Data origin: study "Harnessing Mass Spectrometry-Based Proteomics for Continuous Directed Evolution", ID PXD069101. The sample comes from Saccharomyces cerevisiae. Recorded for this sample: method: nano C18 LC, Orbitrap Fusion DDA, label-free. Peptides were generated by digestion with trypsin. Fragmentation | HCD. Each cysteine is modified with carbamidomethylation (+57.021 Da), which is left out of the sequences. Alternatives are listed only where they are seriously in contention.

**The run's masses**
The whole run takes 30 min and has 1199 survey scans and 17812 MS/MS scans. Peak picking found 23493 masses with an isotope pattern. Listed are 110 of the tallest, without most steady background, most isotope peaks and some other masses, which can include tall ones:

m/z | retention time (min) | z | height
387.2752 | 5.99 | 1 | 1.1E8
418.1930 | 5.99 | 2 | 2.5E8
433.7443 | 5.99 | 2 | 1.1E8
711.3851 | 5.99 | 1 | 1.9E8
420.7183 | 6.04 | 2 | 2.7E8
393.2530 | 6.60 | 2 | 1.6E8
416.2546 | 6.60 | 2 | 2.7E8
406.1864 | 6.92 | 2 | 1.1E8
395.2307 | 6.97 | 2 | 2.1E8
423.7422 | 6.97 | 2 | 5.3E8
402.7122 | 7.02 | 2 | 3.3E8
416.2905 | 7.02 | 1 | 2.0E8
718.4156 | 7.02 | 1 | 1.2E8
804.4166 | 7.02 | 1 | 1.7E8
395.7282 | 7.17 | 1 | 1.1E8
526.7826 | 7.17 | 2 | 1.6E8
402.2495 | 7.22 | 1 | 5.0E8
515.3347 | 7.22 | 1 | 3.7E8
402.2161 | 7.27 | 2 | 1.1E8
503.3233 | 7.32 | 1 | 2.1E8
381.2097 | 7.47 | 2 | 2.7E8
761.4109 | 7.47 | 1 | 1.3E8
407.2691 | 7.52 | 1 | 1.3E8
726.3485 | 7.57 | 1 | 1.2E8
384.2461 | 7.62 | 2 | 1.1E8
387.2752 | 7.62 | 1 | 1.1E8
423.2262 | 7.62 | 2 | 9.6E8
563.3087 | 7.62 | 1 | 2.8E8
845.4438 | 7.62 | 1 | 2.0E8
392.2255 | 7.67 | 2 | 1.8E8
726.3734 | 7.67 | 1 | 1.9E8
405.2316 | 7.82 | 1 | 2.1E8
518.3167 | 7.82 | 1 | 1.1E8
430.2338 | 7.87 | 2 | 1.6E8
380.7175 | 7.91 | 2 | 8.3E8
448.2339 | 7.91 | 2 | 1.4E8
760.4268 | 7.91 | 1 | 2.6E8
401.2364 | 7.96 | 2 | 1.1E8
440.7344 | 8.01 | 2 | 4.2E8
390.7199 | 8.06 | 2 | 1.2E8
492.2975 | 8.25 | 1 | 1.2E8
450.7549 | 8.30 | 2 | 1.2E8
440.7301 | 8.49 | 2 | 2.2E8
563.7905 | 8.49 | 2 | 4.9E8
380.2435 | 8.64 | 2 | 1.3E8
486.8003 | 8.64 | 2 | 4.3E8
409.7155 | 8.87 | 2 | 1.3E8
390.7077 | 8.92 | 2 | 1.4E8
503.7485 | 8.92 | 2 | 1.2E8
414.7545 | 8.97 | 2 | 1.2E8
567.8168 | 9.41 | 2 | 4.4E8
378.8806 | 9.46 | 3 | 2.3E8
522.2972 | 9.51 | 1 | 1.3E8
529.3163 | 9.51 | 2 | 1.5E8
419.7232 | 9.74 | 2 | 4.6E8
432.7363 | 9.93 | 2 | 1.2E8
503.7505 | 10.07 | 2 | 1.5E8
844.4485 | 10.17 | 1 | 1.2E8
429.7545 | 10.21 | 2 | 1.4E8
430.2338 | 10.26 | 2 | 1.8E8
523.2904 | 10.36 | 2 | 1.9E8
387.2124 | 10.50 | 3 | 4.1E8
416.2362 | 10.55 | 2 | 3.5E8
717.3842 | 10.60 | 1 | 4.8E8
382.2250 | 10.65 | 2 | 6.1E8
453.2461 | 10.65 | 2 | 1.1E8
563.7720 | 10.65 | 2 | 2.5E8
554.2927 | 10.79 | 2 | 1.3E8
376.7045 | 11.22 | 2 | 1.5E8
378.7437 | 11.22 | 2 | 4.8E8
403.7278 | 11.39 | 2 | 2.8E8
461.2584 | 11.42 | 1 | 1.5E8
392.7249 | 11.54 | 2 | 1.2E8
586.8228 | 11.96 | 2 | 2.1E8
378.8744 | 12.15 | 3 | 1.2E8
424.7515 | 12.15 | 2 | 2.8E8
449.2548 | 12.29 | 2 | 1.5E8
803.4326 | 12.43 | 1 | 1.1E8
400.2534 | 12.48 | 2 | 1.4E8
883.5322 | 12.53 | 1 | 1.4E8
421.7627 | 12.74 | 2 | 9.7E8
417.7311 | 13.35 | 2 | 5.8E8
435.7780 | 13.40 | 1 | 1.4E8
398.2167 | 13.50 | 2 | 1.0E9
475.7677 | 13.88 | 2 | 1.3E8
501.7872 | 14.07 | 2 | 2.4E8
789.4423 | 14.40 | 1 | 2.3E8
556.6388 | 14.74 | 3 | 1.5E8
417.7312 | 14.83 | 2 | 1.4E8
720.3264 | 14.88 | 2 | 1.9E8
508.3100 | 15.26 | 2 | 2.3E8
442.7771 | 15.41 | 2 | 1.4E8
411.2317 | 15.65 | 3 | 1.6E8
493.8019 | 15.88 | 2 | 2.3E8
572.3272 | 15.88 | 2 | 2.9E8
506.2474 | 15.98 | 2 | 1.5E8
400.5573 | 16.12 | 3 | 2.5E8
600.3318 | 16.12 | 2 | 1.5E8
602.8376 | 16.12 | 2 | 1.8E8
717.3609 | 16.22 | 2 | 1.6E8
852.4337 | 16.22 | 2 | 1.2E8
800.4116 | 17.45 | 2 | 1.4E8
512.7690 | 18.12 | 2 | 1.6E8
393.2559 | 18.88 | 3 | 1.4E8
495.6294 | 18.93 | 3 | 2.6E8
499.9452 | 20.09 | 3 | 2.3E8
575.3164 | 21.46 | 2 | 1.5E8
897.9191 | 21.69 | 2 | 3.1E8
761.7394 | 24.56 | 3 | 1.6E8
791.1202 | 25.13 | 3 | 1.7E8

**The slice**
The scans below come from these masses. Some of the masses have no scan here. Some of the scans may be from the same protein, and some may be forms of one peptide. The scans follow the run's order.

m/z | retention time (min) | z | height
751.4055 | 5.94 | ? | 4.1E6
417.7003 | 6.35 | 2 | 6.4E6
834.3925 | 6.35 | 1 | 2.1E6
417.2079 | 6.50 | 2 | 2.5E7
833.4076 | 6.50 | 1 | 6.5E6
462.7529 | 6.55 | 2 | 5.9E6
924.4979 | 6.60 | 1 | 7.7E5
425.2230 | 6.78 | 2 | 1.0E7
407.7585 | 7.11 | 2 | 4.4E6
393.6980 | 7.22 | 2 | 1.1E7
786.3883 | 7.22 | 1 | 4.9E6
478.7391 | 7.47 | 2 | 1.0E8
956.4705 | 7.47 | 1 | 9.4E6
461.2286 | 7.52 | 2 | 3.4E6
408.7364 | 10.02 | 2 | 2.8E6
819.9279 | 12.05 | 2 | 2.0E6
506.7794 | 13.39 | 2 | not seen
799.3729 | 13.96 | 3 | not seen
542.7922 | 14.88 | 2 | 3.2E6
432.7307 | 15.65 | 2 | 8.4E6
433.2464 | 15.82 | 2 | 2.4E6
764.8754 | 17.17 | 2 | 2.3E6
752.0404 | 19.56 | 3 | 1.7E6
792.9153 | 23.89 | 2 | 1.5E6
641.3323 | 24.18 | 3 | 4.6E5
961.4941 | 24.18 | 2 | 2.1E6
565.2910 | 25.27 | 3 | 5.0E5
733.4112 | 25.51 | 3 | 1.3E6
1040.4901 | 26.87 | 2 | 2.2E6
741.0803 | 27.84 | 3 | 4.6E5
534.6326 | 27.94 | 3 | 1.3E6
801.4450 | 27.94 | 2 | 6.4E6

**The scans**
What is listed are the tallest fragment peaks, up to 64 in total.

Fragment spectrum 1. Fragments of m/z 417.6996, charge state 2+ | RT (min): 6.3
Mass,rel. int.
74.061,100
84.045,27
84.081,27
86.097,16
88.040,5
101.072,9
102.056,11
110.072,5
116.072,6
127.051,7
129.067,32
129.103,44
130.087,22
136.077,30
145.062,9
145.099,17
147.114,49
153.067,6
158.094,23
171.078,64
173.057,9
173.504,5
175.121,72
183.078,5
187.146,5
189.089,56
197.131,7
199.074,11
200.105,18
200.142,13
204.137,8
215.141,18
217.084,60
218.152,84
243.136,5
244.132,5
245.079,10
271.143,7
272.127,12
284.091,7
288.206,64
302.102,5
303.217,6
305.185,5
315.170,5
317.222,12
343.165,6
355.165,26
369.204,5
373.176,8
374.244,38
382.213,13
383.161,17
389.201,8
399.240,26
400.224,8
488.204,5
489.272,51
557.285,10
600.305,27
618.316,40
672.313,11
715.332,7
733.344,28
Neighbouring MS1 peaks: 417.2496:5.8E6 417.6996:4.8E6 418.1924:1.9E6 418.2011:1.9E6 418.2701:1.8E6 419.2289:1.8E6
Fragment ions: y1 +K (147.114), y2 +A (218.152), y3 +V (317.222), y4 +G (374.244), y5 +N[Deamidated] (489.272), y6 +E (618.316), y7 +D (733.344), b2 +TD (217.084), y1-H2O (129.103), y1-NH3 (130.087), y2-H2O (200.142), y6-H2O (600.305), y7-H2O (715.332), b2-H2O (199.074), a1 (74.061), a2 (189.089), internal N[Deamidated]G-CO (145.062), internal N[Deamidated]G (173.057), internal DE (245.079), internal N[Deamidated]GV (272.127), internal EN[Deamidated]G-H2O (284.091), internal EN[Deamidated]G (302.102), internal N[Deamidated]GVA (343.165), Imm-E-H2O (84.045), Imm-K-NH3 (84.081), Imm-D (88.040), Imm-E (102.056)
Interpretation: TDEN[Deamidated]GVAK, firm

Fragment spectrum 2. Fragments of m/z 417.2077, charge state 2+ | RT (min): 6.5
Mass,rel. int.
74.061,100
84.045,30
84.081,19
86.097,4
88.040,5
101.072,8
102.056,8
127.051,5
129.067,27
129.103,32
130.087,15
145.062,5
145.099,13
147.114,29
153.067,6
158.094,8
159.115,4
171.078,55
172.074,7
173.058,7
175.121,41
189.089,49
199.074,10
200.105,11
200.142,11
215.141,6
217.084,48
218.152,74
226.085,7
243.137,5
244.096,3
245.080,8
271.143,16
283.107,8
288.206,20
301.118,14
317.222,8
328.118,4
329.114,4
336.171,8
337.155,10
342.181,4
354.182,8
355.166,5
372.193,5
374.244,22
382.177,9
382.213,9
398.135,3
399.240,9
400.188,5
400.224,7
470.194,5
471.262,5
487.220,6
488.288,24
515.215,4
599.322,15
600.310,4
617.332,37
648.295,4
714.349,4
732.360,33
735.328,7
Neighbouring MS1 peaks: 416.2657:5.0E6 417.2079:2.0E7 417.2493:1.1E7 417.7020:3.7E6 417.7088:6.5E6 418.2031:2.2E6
Against scan 1, this peptide measures about 0.98 Da lighter. Shared peaks include scan 1's b2, y1, y2, y3 and y4. Moved by the same mass: scan 1's y5 to 488.288, y6 to 617.332, y7 to 732.360.
Fragment ions: y1 +K (147.114), y2 +A (218.152), y3 +V (317.222), y4 +G (374.244), y5 +N (488.288), y6 +E (617.332), y7 +D (732.360), b2 +TD (217.084), y1-H2O (129.103), y1-NH3 (130.087), y2-H2O (200.142), y5-NH3 (471.262), y6-H2O (599.322), y6-NH3 (600.310), y7-H2O (714.349), b2-H2O (199.074), b3-H2O (328.118), a1 (74.061), a2 (189.089), internal NG (172.074), internal EN-H2O (226.085), internal EN (244.096), internal DE (245.080), internal NGV (271.143), internal ENG-H2O (283.107), internal ENG (301.118), internal NGVA (342.181), internal ENGV (400.188), Imm-E-H2O (84.045), Imm-K-NH3 (84.081), Imm-D (88.040), Imm-E (102.056)
Interpretation: TDENGVAK, firm

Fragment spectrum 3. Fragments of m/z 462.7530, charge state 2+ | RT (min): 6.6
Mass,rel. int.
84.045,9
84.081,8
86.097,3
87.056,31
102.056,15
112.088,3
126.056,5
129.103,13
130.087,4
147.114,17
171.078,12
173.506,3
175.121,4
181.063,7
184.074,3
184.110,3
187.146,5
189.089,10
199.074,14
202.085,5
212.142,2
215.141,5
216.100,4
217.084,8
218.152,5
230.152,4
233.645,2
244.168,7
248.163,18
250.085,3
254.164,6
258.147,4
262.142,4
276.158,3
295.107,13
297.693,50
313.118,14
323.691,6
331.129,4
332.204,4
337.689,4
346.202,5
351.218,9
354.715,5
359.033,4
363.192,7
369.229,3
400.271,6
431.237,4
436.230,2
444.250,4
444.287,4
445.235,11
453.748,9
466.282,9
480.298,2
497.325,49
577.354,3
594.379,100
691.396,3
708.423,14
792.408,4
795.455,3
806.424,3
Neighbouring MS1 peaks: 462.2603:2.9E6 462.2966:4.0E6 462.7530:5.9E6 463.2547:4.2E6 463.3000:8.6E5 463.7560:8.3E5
Fragment ions: y1 +K (147.114), y2 +P (244.168), y3 +R (400.271), y4 +P (497.325), y5 +P (594.379), y5++ (297.693), y6 +N (708.423), y6++ (354.715), y7 +S (795.455), b2 +ES (217.084), b3 +N (331.129), y1-H2O (129.103), y1-NH3 (130.087), y4-NH3 (480.298), y5-NH3 (577.354), y6-NH3 (691.396), y6-NH3++ (346.202), b2-H2O (199.074), b3-H2O (313.118), a1 (102.056), a2 (189.089), p-H2O++ (453.748), internal SN-H2O (184.074), internal SN (202.085), internal PR (254.164), internal PPR (351.218), Imm-E-H2O (84.045), Imm-K-NH3 (84.081), Imm-N (87.056), Imm-R-NH3 (112.088)
Interpretation: ESNPPRPK, firm

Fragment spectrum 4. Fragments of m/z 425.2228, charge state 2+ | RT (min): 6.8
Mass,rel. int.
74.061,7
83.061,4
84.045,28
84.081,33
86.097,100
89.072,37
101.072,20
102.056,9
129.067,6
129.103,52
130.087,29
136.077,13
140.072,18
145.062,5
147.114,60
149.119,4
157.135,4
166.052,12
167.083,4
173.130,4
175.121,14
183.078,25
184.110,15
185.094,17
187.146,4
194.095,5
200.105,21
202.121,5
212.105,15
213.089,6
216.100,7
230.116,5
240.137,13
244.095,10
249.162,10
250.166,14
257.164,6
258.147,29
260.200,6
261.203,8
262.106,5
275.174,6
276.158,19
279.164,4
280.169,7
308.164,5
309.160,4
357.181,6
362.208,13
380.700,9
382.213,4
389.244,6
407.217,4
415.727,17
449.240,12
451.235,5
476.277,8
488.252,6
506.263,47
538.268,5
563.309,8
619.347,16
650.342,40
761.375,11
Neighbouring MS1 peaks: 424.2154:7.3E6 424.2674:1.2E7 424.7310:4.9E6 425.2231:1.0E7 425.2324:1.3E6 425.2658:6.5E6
Fragment ions: y1 +K (147.114), y2 +E (276.158), y3 +I (389.244), y4 +S (476.277), y5 +S (563.309), y6 +S (650.342), b2 +AQ (200.105), y1-H2O (129.103), y1-NH3 (130.087), y2-H2O (258.147), y7-NH3 (761.375), y7-H2O++ (380.700), b2-NH3 (183.078), internal SSS-H2O (244.095), internal SSS (262.106), Imm-E-H2O (84.045), Imm-K-NH3 (84.081), Imm-L/I (86.097), Imm-Q (101.072), Imm-E (102.056)
Interpretation: AQSSSIEK, firm

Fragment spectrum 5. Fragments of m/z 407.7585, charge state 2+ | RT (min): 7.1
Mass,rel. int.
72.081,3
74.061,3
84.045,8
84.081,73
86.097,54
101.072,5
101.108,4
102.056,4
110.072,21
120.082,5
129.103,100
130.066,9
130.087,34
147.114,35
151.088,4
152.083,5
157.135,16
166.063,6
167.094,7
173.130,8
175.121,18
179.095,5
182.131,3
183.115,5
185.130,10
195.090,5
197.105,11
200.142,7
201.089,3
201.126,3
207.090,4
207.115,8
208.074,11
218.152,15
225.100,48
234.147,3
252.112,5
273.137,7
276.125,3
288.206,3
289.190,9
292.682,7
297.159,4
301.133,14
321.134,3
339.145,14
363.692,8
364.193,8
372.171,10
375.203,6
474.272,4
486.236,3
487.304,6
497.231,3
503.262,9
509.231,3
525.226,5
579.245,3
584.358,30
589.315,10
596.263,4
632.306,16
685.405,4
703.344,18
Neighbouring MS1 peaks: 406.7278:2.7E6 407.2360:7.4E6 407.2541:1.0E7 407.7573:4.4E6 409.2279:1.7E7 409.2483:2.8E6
Fragment ions: y1 +R (175.121), y2 +L (288.206), y4 +AQ (487.304), y5 +P (584.358), y5++ (292.682), y6 +T (685.405), a1 (101.108), Imm-T (74.061), Imm-Q-NH3 (84.045), Imm-K-NH3 (84.081), Imm-L/I (86.097), Imm-Q (101.072)
Interpretation: KTPAQLR at M+1, fair

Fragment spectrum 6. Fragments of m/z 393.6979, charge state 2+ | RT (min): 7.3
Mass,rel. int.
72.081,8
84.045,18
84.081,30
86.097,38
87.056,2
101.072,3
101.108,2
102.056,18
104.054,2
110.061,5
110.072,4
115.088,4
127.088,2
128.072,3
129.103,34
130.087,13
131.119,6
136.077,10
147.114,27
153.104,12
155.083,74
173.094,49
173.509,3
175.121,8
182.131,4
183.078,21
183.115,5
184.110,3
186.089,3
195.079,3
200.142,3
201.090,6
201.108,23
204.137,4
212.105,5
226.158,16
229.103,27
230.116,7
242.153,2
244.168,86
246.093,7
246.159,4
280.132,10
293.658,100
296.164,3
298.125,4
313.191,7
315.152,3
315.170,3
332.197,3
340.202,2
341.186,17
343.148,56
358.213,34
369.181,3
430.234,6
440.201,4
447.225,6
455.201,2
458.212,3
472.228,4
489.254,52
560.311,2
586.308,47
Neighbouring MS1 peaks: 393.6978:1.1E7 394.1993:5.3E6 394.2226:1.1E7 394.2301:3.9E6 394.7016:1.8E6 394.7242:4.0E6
Fragment ions: y1 +K (147.114), y2 +P (244.168), y3 +N (358.213), y4 +M (489.254), y5 +P (586.308), y5++ (293.658), b2 +EA (201.090), y1-H2O (129.103), y1-NH3 (130.087), y2-H2O (226.158), y3-H2O (340.202), y3-NH3 (341.186), y4-NH3 (472.228), b2-H2O (183.078), b3-H2O (280.132), a1 (102.056), a2 (173.094), internal NP-CO (184.110), internal PM-CO (201.108), internal NP (212.105), internal PM (229.103), internal MN (246.093), internal PMN (343.148), internal PMNP (440.201), Imm-E-H2O (84.045), Imm-K-NH3 (84.081), Imm-N (87.056), Imm-K (101.108), Imm-M (104.054)
Interpretation: EAPMNPK, firm

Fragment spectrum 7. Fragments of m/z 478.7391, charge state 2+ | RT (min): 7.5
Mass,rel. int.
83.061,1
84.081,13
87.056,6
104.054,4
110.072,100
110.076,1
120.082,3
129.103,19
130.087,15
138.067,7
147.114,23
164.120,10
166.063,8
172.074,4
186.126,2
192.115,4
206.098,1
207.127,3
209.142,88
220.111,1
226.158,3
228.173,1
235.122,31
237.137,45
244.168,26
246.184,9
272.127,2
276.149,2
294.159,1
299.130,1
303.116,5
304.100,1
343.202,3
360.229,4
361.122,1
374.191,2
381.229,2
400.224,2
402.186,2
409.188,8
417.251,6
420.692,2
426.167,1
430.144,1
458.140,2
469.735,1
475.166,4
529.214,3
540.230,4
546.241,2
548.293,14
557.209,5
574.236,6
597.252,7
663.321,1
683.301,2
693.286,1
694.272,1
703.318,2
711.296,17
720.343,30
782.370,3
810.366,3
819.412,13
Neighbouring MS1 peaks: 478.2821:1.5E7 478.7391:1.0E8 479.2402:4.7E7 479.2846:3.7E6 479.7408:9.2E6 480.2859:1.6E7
Fragment ions: y1 +K (147.114), y2 +V (246.184), y3 +N (360.229), y4 +G (417.251), y5 +M (548.293), y6 +D (663.321), y7 +G (720.343), y8 +V (819.412), b2 +HV (237.137), b3 +G (294.159), b4 +D (409.188), b5 +M (540.230), b6 +G (597.252), b6++ (299.130), b7 +N (711.296), b8 +V (810.366), y1-H2O (129.103), y1-NH3 (130.087), y2-H2O (228.173), y3-NH3 (343.202), y4-NH3 (400.224), y7-NH3 (703.318), b3-H2O (276.149), b7-H2O (693.286), b7-NH3 (694.272), a2 (209.142), a7 (683.301), a8 (782.370), p-H2O++ (469.735), internal GN (172.074), internal VGD (272.127), internal MGN (303.116), internal GDM (304.100), internal GDMG (361.122), internal MGNV (402.186), Imm-K-NH3 (84.081), Imm-N (87.056), Imm-M (104.054), Imm-H (110.072)
Interpretation: HVGDMGNVK, firm

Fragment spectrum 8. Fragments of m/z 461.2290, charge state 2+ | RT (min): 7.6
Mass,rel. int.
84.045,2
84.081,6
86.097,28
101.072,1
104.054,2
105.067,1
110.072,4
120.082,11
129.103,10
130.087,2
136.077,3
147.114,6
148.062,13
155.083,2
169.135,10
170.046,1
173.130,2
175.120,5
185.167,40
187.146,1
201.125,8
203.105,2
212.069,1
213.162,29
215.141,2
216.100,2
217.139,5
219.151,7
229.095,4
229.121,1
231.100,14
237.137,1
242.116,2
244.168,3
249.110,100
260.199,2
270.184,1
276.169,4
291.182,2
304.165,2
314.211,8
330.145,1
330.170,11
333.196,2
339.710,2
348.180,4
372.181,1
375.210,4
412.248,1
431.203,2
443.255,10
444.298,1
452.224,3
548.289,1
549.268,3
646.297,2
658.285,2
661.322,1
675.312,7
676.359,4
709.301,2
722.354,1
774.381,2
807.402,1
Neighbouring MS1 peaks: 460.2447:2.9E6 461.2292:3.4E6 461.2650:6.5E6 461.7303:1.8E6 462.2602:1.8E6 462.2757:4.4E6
Fragment ions: y1 +R (175.120), y2 +E (304.165), y5 +NQE (675.312), y6 +V (774.381), y5-NH3 (658.285), a2 (219.151), a3 (333.196), p-H2O++ (452.224), Imm-E-H2O (84.045), Imm-Q (101.072), Imm-F (120.082)
Interpretation: FVNQEER, fair

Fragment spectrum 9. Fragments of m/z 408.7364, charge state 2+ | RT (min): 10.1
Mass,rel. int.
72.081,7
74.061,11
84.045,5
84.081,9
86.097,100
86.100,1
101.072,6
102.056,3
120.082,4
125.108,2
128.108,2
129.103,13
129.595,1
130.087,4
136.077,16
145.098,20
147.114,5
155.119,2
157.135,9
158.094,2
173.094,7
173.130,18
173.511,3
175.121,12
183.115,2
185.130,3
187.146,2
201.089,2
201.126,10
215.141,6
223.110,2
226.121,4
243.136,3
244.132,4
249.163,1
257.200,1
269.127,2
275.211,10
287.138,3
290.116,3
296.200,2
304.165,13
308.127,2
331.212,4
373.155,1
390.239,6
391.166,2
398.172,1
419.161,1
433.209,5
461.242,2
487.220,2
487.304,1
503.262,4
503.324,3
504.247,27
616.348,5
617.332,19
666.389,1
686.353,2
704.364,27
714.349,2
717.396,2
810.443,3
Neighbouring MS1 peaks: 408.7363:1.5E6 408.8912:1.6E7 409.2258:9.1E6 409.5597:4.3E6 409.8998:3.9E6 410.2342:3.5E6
Fragment ions: y1 +R (175.121), y3 +GV (331.212), y5 +GD (503.262), y6 +I (616.348), y7 +T (717.396), b2 +VT (201.126), y1-NH3 (158.094), b2-H2O (183.115), b3-H2O (296.200), a2 (173.130), Imm-V (72.081), Imm-T (74.061), Imm-L/I (86.097)
Interpretation: VTIGDGVR, good

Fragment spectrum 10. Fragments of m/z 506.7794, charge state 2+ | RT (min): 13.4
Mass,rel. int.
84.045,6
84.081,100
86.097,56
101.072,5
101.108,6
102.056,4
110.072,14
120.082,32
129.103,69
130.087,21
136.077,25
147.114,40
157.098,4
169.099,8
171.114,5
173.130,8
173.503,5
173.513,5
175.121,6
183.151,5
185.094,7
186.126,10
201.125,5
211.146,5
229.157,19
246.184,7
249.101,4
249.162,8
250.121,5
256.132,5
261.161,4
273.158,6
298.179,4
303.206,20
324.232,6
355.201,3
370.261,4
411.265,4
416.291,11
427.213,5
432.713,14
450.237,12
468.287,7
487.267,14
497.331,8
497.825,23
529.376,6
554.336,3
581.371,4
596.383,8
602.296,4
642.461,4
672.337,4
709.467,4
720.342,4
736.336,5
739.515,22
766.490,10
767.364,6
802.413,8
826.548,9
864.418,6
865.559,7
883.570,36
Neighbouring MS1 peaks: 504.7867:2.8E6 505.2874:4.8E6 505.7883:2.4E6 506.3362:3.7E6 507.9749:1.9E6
Fragment ions: y1 +R (175.121), y4 +PNT (487.267), y5 +D (602.296), y7 +SI (802.413), y8++ +P (450.237), b2 +LP (211.146), b3 +S (298.179), b4 +I (411.265), a2 (183.151), Imm-L/I (86.097)
Interpretation: LPSIDPNTR, firm

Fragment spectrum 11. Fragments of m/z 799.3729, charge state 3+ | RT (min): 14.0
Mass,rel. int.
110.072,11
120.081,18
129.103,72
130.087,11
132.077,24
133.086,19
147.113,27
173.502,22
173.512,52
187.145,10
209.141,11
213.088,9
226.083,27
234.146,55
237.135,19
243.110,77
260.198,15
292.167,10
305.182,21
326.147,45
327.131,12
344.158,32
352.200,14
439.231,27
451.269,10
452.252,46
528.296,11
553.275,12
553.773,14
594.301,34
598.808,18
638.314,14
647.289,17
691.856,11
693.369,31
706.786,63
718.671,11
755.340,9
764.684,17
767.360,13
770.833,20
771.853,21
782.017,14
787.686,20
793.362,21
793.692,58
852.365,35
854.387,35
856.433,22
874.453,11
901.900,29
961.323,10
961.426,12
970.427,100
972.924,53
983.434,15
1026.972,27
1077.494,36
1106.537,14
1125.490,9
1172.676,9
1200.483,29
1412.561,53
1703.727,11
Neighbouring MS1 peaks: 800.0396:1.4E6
Fragment ions: y1 +K (147.113), y2 +S (234.146), y3 +A (305.182), y4 +F (452.252), y6 +AD (638.314), y7 +E (767.360), y8 +S (854.387), y9 +E (983.434), y11 +GC (1200.483), y13 +PD (1412.561), y13++ (706.786), y14++ +K (770.833), y15 +Y (1703.727), y15++ (852.365), y16++ +V (901.900), y17++ +H (970.427), y18++ +I (1026.972), y19++ +T (1077.494), y19+++ (718.671), b2 +NQ (243.110), b3 +T (344.158), b5 +IH (594.301), b6 +V (693.369), b7 +Y (856.433), b10++ +KPD (598.808), b13++ +GCE (771.853), b17++ (972.924), b20++ +FAS (1125.490), y1-H2O (129.103), y1-NH3 (130.087), y17-H2O++ (961.426), b2-NH3 (226.083), b3-H2O (326.147), b3-NH3 (327.131), b4-H2O (439.231), p-H2O+++ (793.362), p-NH3+++ (793.692), internal HV-CO (209.141), internal PD (213.088), internal HV (237.135), internal YK (292.167), internal TIH (352.200), internal TIHV (451.269), internal HVYK (528.296), Imm-H (110.072), Imm-F (120.081)
Interpretation: NQTIHVYKPDGCESEADFASK, firm

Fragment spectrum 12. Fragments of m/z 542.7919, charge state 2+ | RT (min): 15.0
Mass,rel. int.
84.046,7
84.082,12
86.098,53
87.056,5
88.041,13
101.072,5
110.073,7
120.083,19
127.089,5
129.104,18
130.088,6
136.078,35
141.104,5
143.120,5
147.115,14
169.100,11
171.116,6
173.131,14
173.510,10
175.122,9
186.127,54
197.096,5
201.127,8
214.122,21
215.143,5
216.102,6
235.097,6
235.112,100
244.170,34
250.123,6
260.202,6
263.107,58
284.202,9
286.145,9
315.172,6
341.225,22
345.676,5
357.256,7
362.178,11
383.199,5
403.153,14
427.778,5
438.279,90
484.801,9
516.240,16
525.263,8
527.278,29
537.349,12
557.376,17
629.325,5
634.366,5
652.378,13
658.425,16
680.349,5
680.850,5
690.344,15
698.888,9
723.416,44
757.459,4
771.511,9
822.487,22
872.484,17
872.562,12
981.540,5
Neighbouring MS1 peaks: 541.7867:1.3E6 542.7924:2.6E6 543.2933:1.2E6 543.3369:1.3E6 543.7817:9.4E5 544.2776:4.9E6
Fragment ions: y1 +K (147.115), y2 +P (244.170), y3 +P (341.225), y4 +P (438.279), y5 +V (537.349), y6 +D (652.378), y7 +A (723.416), y8 +V (822.487), b2 +DF (263.107), b3 +V (362.178), y1-H2O (129.104), y1-NH3 (130.088), y6-H2O (634.366), a1 (88.041), a2 (235.112), internal VA-CO (143.120), internal VA (171.116), internal VAD (286.145), internal ADVP (383.199), Imm-K-NH3 (84.082), Imm-F (120.083)
Interpretation: DFVADVPPPK, firm

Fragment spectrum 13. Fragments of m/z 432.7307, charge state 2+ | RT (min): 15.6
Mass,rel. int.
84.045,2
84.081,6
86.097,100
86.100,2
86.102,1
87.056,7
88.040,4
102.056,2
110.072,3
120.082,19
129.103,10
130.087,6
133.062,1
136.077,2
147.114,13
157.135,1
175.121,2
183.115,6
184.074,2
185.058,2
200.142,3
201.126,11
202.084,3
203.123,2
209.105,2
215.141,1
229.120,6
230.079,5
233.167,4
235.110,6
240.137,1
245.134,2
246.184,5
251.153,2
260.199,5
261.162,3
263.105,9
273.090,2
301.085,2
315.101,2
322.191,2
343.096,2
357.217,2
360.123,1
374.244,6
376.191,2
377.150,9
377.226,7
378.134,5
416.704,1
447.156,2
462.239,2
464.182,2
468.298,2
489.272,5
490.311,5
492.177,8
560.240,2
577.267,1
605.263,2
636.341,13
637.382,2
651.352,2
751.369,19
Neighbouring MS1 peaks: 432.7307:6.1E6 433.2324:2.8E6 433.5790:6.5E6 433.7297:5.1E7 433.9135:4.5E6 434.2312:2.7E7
Fragment ions: y1 +K (147.114), y2 +I (260.199), y3 +N (374.244), y4 +D (489.272), y5 +F (636.341), y6 +D (751.369), b2 +ID (229.120), b3 +F (376.191), b5 +DN (605.263), y1-H2O (129.103), y1-NH3 (130.087), y3-NH3 (357.217), a2 (201.126), a5 (577.267), internal DN-CO (202.084), internal DN (230.079), internal DF-CO (235.110), internal DF (263.105), internal FDN (377.150), internal DFD (378.134), internal DFDN (492.177), Imm-K-NH3 (84.081), Imm-L/I (86.097), Imm-N (87.056), Imm-D (88.040), Imm-F (120.082)
Interpretation: IDFDNIK, firm

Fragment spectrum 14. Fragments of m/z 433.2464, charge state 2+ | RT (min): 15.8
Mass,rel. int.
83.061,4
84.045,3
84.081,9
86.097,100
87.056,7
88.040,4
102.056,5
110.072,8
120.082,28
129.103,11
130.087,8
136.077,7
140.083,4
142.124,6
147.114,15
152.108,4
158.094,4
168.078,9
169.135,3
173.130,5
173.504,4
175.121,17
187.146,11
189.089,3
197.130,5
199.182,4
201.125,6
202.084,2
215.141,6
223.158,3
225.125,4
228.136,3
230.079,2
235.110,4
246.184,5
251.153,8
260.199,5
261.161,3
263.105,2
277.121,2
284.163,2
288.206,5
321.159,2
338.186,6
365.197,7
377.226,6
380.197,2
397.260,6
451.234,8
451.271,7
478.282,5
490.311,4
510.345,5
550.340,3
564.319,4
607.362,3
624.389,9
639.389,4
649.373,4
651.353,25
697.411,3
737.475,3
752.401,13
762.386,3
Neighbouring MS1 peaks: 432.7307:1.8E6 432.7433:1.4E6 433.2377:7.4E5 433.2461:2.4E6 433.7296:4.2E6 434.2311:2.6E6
Fragment ions: y1 +R (175.121), y3 +FE (451.234), y4 +I (564.319), y5 +S (651.353), y6 +T (752.401), b2 +LT (215.141), y1-NH3 (158.094), b2-H2O (197.130), b3-H2O (284.163), a2 (187.146), internal SI-CO (173.130), internal TS (189.089), internal SI (201.125), internal IF (261.161), internal FE (277.121), Imm-E-H2O (84.045), Imm-L/I (86.097), Imm-E (102.056), Imm-F (120.082)
Interpretation: LTSIFER, firm

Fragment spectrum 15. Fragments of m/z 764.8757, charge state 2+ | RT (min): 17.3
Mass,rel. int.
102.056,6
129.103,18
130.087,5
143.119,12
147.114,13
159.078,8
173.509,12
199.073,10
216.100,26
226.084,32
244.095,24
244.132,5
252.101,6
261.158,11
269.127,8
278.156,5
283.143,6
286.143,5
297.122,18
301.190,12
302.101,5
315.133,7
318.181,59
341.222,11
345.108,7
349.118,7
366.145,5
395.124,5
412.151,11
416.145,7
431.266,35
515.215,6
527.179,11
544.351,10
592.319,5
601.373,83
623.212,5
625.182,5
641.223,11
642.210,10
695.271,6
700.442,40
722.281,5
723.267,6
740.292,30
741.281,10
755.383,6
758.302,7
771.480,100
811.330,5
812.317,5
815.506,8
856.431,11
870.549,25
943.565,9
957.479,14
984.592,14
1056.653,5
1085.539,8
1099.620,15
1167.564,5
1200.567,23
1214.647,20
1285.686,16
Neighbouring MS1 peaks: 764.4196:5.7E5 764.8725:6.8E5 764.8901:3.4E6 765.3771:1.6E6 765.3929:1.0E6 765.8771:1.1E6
Fragment ions: y1 +K (147.114), y2 +M (278.156), y5 +NSI (592.319), y6 +Y (755.383), y7 +T (856.431), y8 +T (957.479), y9 +Q (1085.539), y10 +D (1200.567), b2 +SA (159.078), b3 +G (216.100), y1-H2O (129.103), y1-NH3 (130.087)
Interpretation: SAGIDQTTYNSIMK, good

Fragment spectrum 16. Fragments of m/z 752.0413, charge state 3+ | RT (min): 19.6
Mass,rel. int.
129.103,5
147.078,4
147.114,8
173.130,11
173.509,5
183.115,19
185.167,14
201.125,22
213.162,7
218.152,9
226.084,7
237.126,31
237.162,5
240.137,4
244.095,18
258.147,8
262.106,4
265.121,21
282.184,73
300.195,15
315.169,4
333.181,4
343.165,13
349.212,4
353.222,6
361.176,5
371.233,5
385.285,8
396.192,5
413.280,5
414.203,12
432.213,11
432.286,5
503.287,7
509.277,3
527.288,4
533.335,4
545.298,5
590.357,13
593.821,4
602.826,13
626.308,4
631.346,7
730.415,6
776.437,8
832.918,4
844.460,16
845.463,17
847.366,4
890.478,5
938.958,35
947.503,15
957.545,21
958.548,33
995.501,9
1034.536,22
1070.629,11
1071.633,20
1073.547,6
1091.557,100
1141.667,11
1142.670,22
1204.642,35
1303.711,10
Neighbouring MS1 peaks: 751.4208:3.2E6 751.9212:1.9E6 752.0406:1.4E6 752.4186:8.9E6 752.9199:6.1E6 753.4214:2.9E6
Fragment ions: y1 +K (147.114), y3 +TT (349.212), y14++ (832.918), y16++ +PD (938.958), y16+++ (626.308), y17++ +L (995.501), b2 +TY (265.121), y1-H2O (129.103), a2 (237.126)
Interpretation: TYLPDEDRYAPIDQIDTTK, fair

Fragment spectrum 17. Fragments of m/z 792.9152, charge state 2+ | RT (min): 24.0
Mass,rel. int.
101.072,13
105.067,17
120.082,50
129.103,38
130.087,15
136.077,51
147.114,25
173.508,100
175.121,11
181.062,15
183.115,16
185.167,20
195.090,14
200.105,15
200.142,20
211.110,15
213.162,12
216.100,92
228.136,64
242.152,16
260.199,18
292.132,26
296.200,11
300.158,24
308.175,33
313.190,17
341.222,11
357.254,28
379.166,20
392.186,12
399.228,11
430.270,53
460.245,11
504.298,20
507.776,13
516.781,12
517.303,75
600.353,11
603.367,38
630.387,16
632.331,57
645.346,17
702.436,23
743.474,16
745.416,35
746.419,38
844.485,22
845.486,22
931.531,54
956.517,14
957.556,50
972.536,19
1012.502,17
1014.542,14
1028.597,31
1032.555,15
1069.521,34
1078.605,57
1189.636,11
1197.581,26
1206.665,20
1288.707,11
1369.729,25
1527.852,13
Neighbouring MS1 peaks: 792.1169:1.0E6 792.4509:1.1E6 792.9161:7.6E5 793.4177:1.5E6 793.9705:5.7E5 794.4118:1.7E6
Fragment ions: y1 +K (147.114), y4 +PSV (430.270), y5 +S (517.303), y6 +L (630.387), y7 +L (743.474), y9 +GM (931.531), y10 +F (1078.605), y11 +Q (1206.665), y12 +Y (1369.729), b2 +SQ (216.100), b3 +Y (379.166), y1-H2O (129.103), y1-NH3 (130.087), y11-NH3 (1189.636), Imm-Q (101.072), Imm-F (120.082), Imm-Y (136.077)
Interpretation: SQYQFGMLLSPSVK, firm

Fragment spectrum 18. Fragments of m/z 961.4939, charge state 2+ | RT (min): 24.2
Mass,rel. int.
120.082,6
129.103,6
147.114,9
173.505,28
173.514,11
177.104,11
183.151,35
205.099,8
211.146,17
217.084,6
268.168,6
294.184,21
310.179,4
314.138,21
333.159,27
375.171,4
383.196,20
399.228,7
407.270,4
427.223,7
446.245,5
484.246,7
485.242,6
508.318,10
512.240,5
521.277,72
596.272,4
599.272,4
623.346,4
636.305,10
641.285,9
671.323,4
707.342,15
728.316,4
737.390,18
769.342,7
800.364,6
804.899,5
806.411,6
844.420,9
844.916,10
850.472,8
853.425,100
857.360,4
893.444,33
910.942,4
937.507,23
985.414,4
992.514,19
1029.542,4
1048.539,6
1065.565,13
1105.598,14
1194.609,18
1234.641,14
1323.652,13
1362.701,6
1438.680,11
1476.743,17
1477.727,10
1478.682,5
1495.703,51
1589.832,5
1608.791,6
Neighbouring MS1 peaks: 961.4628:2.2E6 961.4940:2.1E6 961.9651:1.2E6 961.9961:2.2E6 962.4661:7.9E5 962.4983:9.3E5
Fragment ions: y1 +K (147.114), y2 +Y (310.179), y4 +PN (521.277), y5 +D (636.305), y6 +A (707.342), y7 +V (806.411), y8 +S (893.444), y9 +V (992.514), y10 +L (1105.598), y11 +E (1234.641), y12 +Q (1362.701), y13 +N (1476.743), y14 +I (1589.832), b2 +GF (205.099), b3 +Q (333.159), b4 +I (446.245), b9 (1029.542), y1-H2O (129.103), b6-NH3 (671.323), b7-NH3 (800.364), a2 (177.104), internal PNY (375.171), internal VADP (383.196), internal INQE (485.242), Imm-F (120.082)
Interpretation: GFQINQELVSVADPNYK, firm
Probably co-isolated: TDPIGDEEQSINDTIFK [z=2] - b2 (217.084), y2 (294.184), b3 (314.138), y3 (407.270), b4 (427.223), b5 (484.246), y4 (508.318), b6 (599.272), y5 (623.346), b7 (728.316), y6 (737.390), y7 (850.472), b8 (857.360), y8 (937.507), b9 (985.414), y9 (1065.565), y10 (1194.609), y11 (1323.652), y12 (1438.680), y13 (1495.703), y14 (1608.791)

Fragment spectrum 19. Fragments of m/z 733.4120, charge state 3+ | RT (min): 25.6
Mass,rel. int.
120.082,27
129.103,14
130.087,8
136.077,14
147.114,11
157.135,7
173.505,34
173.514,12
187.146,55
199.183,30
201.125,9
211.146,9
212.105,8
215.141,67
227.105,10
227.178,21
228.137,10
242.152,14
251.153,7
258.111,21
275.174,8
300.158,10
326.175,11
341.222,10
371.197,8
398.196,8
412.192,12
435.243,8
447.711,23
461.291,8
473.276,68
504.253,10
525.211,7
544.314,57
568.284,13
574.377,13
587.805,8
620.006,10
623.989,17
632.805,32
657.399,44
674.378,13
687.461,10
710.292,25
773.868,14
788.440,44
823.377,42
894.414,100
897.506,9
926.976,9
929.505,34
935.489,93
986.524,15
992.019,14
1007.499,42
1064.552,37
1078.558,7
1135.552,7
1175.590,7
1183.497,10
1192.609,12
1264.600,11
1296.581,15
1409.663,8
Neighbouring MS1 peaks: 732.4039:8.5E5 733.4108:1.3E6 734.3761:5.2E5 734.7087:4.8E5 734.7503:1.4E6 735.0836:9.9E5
Fragment ions: y1 +K (147.114), y6 (674.378), y9 +EM[Oxidation]K (1078.558), y16++ (929.505), y16+++ (620.006), y17++ +N (986.524), b2 +IL (227.178), b3 +N (341.222), y1-H2O (129.103), y1-NH3 (130.087), y10-NH3++ (587.805), y16-CH4SO++ (897.506), a2 (199.183)
Interpretation: ILNPEVIDLIEM[Oxidation]KPTSIEK, fair

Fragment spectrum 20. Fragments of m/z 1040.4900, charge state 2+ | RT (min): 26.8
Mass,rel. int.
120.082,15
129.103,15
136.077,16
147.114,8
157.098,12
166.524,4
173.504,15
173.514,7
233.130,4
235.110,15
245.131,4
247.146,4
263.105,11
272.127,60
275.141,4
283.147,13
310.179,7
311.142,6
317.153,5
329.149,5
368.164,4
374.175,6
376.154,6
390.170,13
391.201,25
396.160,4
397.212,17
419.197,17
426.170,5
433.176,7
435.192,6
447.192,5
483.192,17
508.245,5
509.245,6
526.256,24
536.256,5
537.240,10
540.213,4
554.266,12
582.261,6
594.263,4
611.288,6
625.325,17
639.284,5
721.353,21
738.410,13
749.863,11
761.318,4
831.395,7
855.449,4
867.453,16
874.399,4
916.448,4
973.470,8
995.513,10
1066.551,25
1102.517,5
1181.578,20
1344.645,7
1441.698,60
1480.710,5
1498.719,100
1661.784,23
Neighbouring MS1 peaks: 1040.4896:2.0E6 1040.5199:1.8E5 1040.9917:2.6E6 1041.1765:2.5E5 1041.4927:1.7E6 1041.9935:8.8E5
Fragment ions: y1 +K (147.114), y2 +Y (310.179), y3 +S (397.212), y4 +E (526.256), y5 +V (625.325), y6 +L (738.410), y7 +E (867.453), y8 +Q (995.513), y9 +A (1066.551), y10 +D (1181.578), y11 +Y (1344.645), y12 +P (1441.698), y12++ (721.353), y13 +G (1498.719), y13++ (749.863), y14 +Y (1661.784), y14++ (831.395), b2 +GV (157.098), b3 +D (272.127), b4 +F (419.197), b5 +Y (582.261), b6 +G (639.284), y4-H2O (508.245), y13-H2O (1480.710), a2 (129.103), a4 (391.201), a5 (554.266), a6 (611.288), internal DF-CO (235.110), internal DF (263.105), internal FY-CO (283.147), internal FY (311.142), internal AQE (329.149), internal FYG (368.164), internal PYD (376.154), internal DFY (426.170), internal GPYD (433.176), internal PYDA (447.192), internal DFYG (483.192), Imm-F (120.082), Imm-Y (136.077)
Interpretation: GVDFYGPYDAQELVESYK, firm

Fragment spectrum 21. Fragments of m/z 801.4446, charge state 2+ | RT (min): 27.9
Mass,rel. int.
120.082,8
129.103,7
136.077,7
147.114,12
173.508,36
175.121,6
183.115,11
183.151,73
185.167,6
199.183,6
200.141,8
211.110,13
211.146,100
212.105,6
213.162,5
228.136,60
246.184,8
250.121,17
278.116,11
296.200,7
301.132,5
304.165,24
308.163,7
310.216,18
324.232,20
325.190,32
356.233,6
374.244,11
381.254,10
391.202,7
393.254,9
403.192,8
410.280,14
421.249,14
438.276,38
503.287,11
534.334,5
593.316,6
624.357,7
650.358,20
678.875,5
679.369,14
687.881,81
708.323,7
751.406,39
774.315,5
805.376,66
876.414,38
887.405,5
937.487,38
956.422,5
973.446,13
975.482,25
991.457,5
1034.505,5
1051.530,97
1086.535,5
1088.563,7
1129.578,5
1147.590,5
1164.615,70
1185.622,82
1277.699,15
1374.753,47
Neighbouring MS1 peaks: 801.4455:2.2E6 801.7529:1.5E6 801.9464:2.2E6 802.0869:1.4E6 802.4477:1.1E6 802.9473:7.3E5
Fragment ions: y1 +K (147.114), y2 +V (246.184), y3 +Q (374.244), y4 +E (503.287), y5 +F (650.358), y6 +T (751.406), y7 +W (937.487), y8 +N (1051.530), y9 +I (1164.615), y10 +L (1277.699), y11 +P (1374.753), y11++ (687.881), b2 +IN (228.136), b3 +P (325.190), b4 +L (438.276), y1-H2O (129.103), y3-H2O (356.233), y8-NH3 (1034.505), y9-NH3 (1147.590), y11-H2O++ (678.875), y11-NH3++ (679.369), b2-NH3 (211.110), b3-NH3 (308.163), b4-NH3 (421.249), b5-NH3 (534.334), a2 (200.141), a4 (410.280), internal PL-CO (183.151), internal PL (211.146), internal NP (212.105), internal NW (301.132), internal PLI (324.232), internal PLINW (624.357), Imm-F (120.082)
Interpretation: INPLINWTFEQVK, firm
Probably co-isolated: NYINDNGLSLIPLVAPSTTDER [z=3] - y1 (175.121), b2 (278.116), y2 (304.165), b3 (391.202), y6 (708.323), y7 (805.376), y8 (876.414), y9 (975.482), b9 (991.457), y10 (1088.563), y11 (1185.622)

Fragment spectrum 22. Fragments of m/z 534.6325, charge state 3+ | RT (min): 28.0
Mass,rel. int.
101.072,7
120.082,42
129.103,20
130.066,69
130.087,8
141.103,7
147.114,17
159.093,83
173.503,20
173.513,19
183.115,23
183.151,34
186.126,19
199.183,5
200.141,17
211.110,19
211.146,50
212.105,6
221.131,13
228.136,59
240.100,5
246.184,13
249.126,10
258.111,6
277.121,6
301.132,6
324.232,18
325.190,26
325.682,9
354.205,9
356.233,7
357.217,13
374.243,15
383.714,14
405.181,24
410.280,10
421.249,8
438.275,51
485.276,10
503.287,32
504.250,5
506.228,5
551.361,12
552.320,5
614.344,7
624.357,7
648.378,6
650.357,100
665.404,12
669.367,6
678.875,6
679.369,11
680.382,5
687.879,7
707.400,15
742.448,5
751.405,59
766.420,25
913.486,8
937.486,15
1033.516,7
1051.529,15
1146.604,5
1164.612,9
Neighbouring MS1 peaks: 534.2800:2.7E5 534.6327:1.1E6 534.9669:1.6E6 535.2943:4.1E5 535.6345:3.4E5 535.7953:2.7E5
The same neutral mass as scan 21, in a different charge state and at about the same time. Shared peaks include that scan's y3, y4, y5, y6, y7, y8, y9 and y11++.
Fragment ions: y1 +K (147.114), y2 +V (246.184), y3 +Q (374.243), y4 +E (503.287), y5 +F (650.357), y5++ (325.682), y6 +T (751.405), y7 +W (937.486), y8 +N (1051.529), y9 +I (1164.612), y11++ +PL (687.879), b2 +IN (228.136), b3 +P (325.190), b4 +L (438.275), b5 +I (551.361), b6 +N (665.404), y1-H2O (129.103), y1-NH3 (130.087), y3-H2O (356.233), y3-NH3 (357.217), y4-H2O (485.276), y8-H2O (1033.516), y9-H2O (1146.604), y11-H2O++ (678.875), y11-NH3++ (679.369), b2-NH3 (211.110), b4-NH3 (421.249), b6-NH3 (648.378), a2 (200.141), a4 (410.280), internal PL-CO (183.151), internal PL (211.146), internal NP (212.105), internal TF-CO (221.131), internal EQ-H2O (240.100), internal TF (249.126), internal EQ (258.111), internal FE (277.121), internal NW (301.132), internal PLI (324.232), internal FEQ (405.181), internal FEQV (504.250), internal TFEQ (506.228), internal PLINW (624.357), Imm-Q (101.072), Imm-F (120.082), Imm-W (159.093)
Interpretation: INPLINWTFEQVK, firm

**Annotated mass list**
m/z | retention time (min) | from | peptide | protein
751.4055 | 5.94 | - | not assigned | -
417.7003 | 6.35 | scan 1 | TDEN[Deamidated]GVAK | SOD1
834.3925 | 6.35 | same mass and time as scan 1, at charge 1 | TDEN[Deamidated]GVAK | SOD1
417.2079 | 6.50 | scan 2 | TDENGVAK | SOD1
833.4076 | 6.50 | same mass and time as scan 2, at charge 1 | TDENGVAK | SOD1
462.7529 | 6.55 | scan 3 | ESNPPRPK | MET3
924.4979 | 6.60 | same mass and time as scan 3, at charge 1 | ESNPPRPK | MET3
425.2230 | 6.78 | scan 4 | AQSSSIEK | ACT1
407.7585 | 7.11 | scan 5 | KTPAQLR at M+1 (uncertain) | MET3, if the peptide is right
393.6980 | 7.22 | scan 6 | EAPMNPK | ACT1
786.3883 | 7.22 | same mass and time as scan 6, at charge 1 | EAPMNPK | ACT1
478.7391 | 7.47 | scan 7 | HVGDMGNVK | SOD1
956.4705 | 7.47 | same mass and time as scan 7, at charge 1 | HVGDMGNVK | SOD1
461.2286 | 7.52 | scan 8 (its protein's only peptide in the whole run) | FVNQEER (uncertain) | ARO10, if the peptide is right (rests on one peptide)
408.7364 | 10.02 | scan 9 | VTIGDGVR | PSA1
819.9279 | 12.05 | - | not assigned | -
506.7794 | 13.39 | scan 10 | LPSIDPNTR | NOG1
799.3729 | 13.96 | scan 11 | NQTIHVYKPDGCESEADFASK | MET16
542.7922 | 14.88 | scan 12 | DFVADVPPPK | ZUO1
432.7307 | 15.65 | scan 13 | IDFDNIK | SBP1
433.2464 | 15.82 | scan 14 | LTSIFER | RPN2
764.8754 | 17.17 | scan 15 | SAGIDQTTYNSIMK | ACT1
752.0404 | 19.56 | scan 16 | TYLPDEDRYAPIDQIDTTK (uncertain) | MET3, if the peptide is right
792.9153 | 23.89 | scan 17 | SQYQFGMLLSPSVK | BDS1
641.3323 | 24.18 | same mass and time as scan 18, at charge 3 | GFQINQELVSVADPNYK | ARG3
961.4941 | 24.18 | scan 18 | GFQINQELVSVADPNYK | ARG3
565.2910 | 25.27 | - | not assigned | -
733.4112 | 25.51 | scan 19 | ILNPEVIDLIEM[Oxidation]KPTSIEK (uncertain) | PSA1, if the peptide is right
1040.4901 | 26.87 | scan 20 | GVDFYGPYDAQELVESYK | MET3
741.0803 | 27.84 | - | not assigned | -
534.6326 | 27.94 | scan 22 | INPLINWTFEQVK | MET16
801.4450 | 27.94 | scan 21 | INPLINWTFEQVK | MET16

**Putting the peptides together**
- Scans 1, 2 and 7: 2 peptides of Superoxide dismutase [Cu-Zn] (SOD1, P00445). These scans cover residues 81-97 of its 154 residues.
- Scans 3 and 20: 2 peptides of Sulfate adenylyltransferase (MET3, P08536). These scans cover residues 301-318 and 386-393 of its 511 residues. Scans 5 and 16 may belong here too.
- Scans 4, 6 and 15: 3 peptides of Actin (ACT1, P60010). These scans cover residues 107-113, 231-238 and 271-284 of its 375 residues.
- Scans 11, 21 and 22: 2 peptides of Phosphoadenosine phosphosulfate reductase (MET16, P18408). These scans cover residues 101-121 and 184-196 of its 261 residues.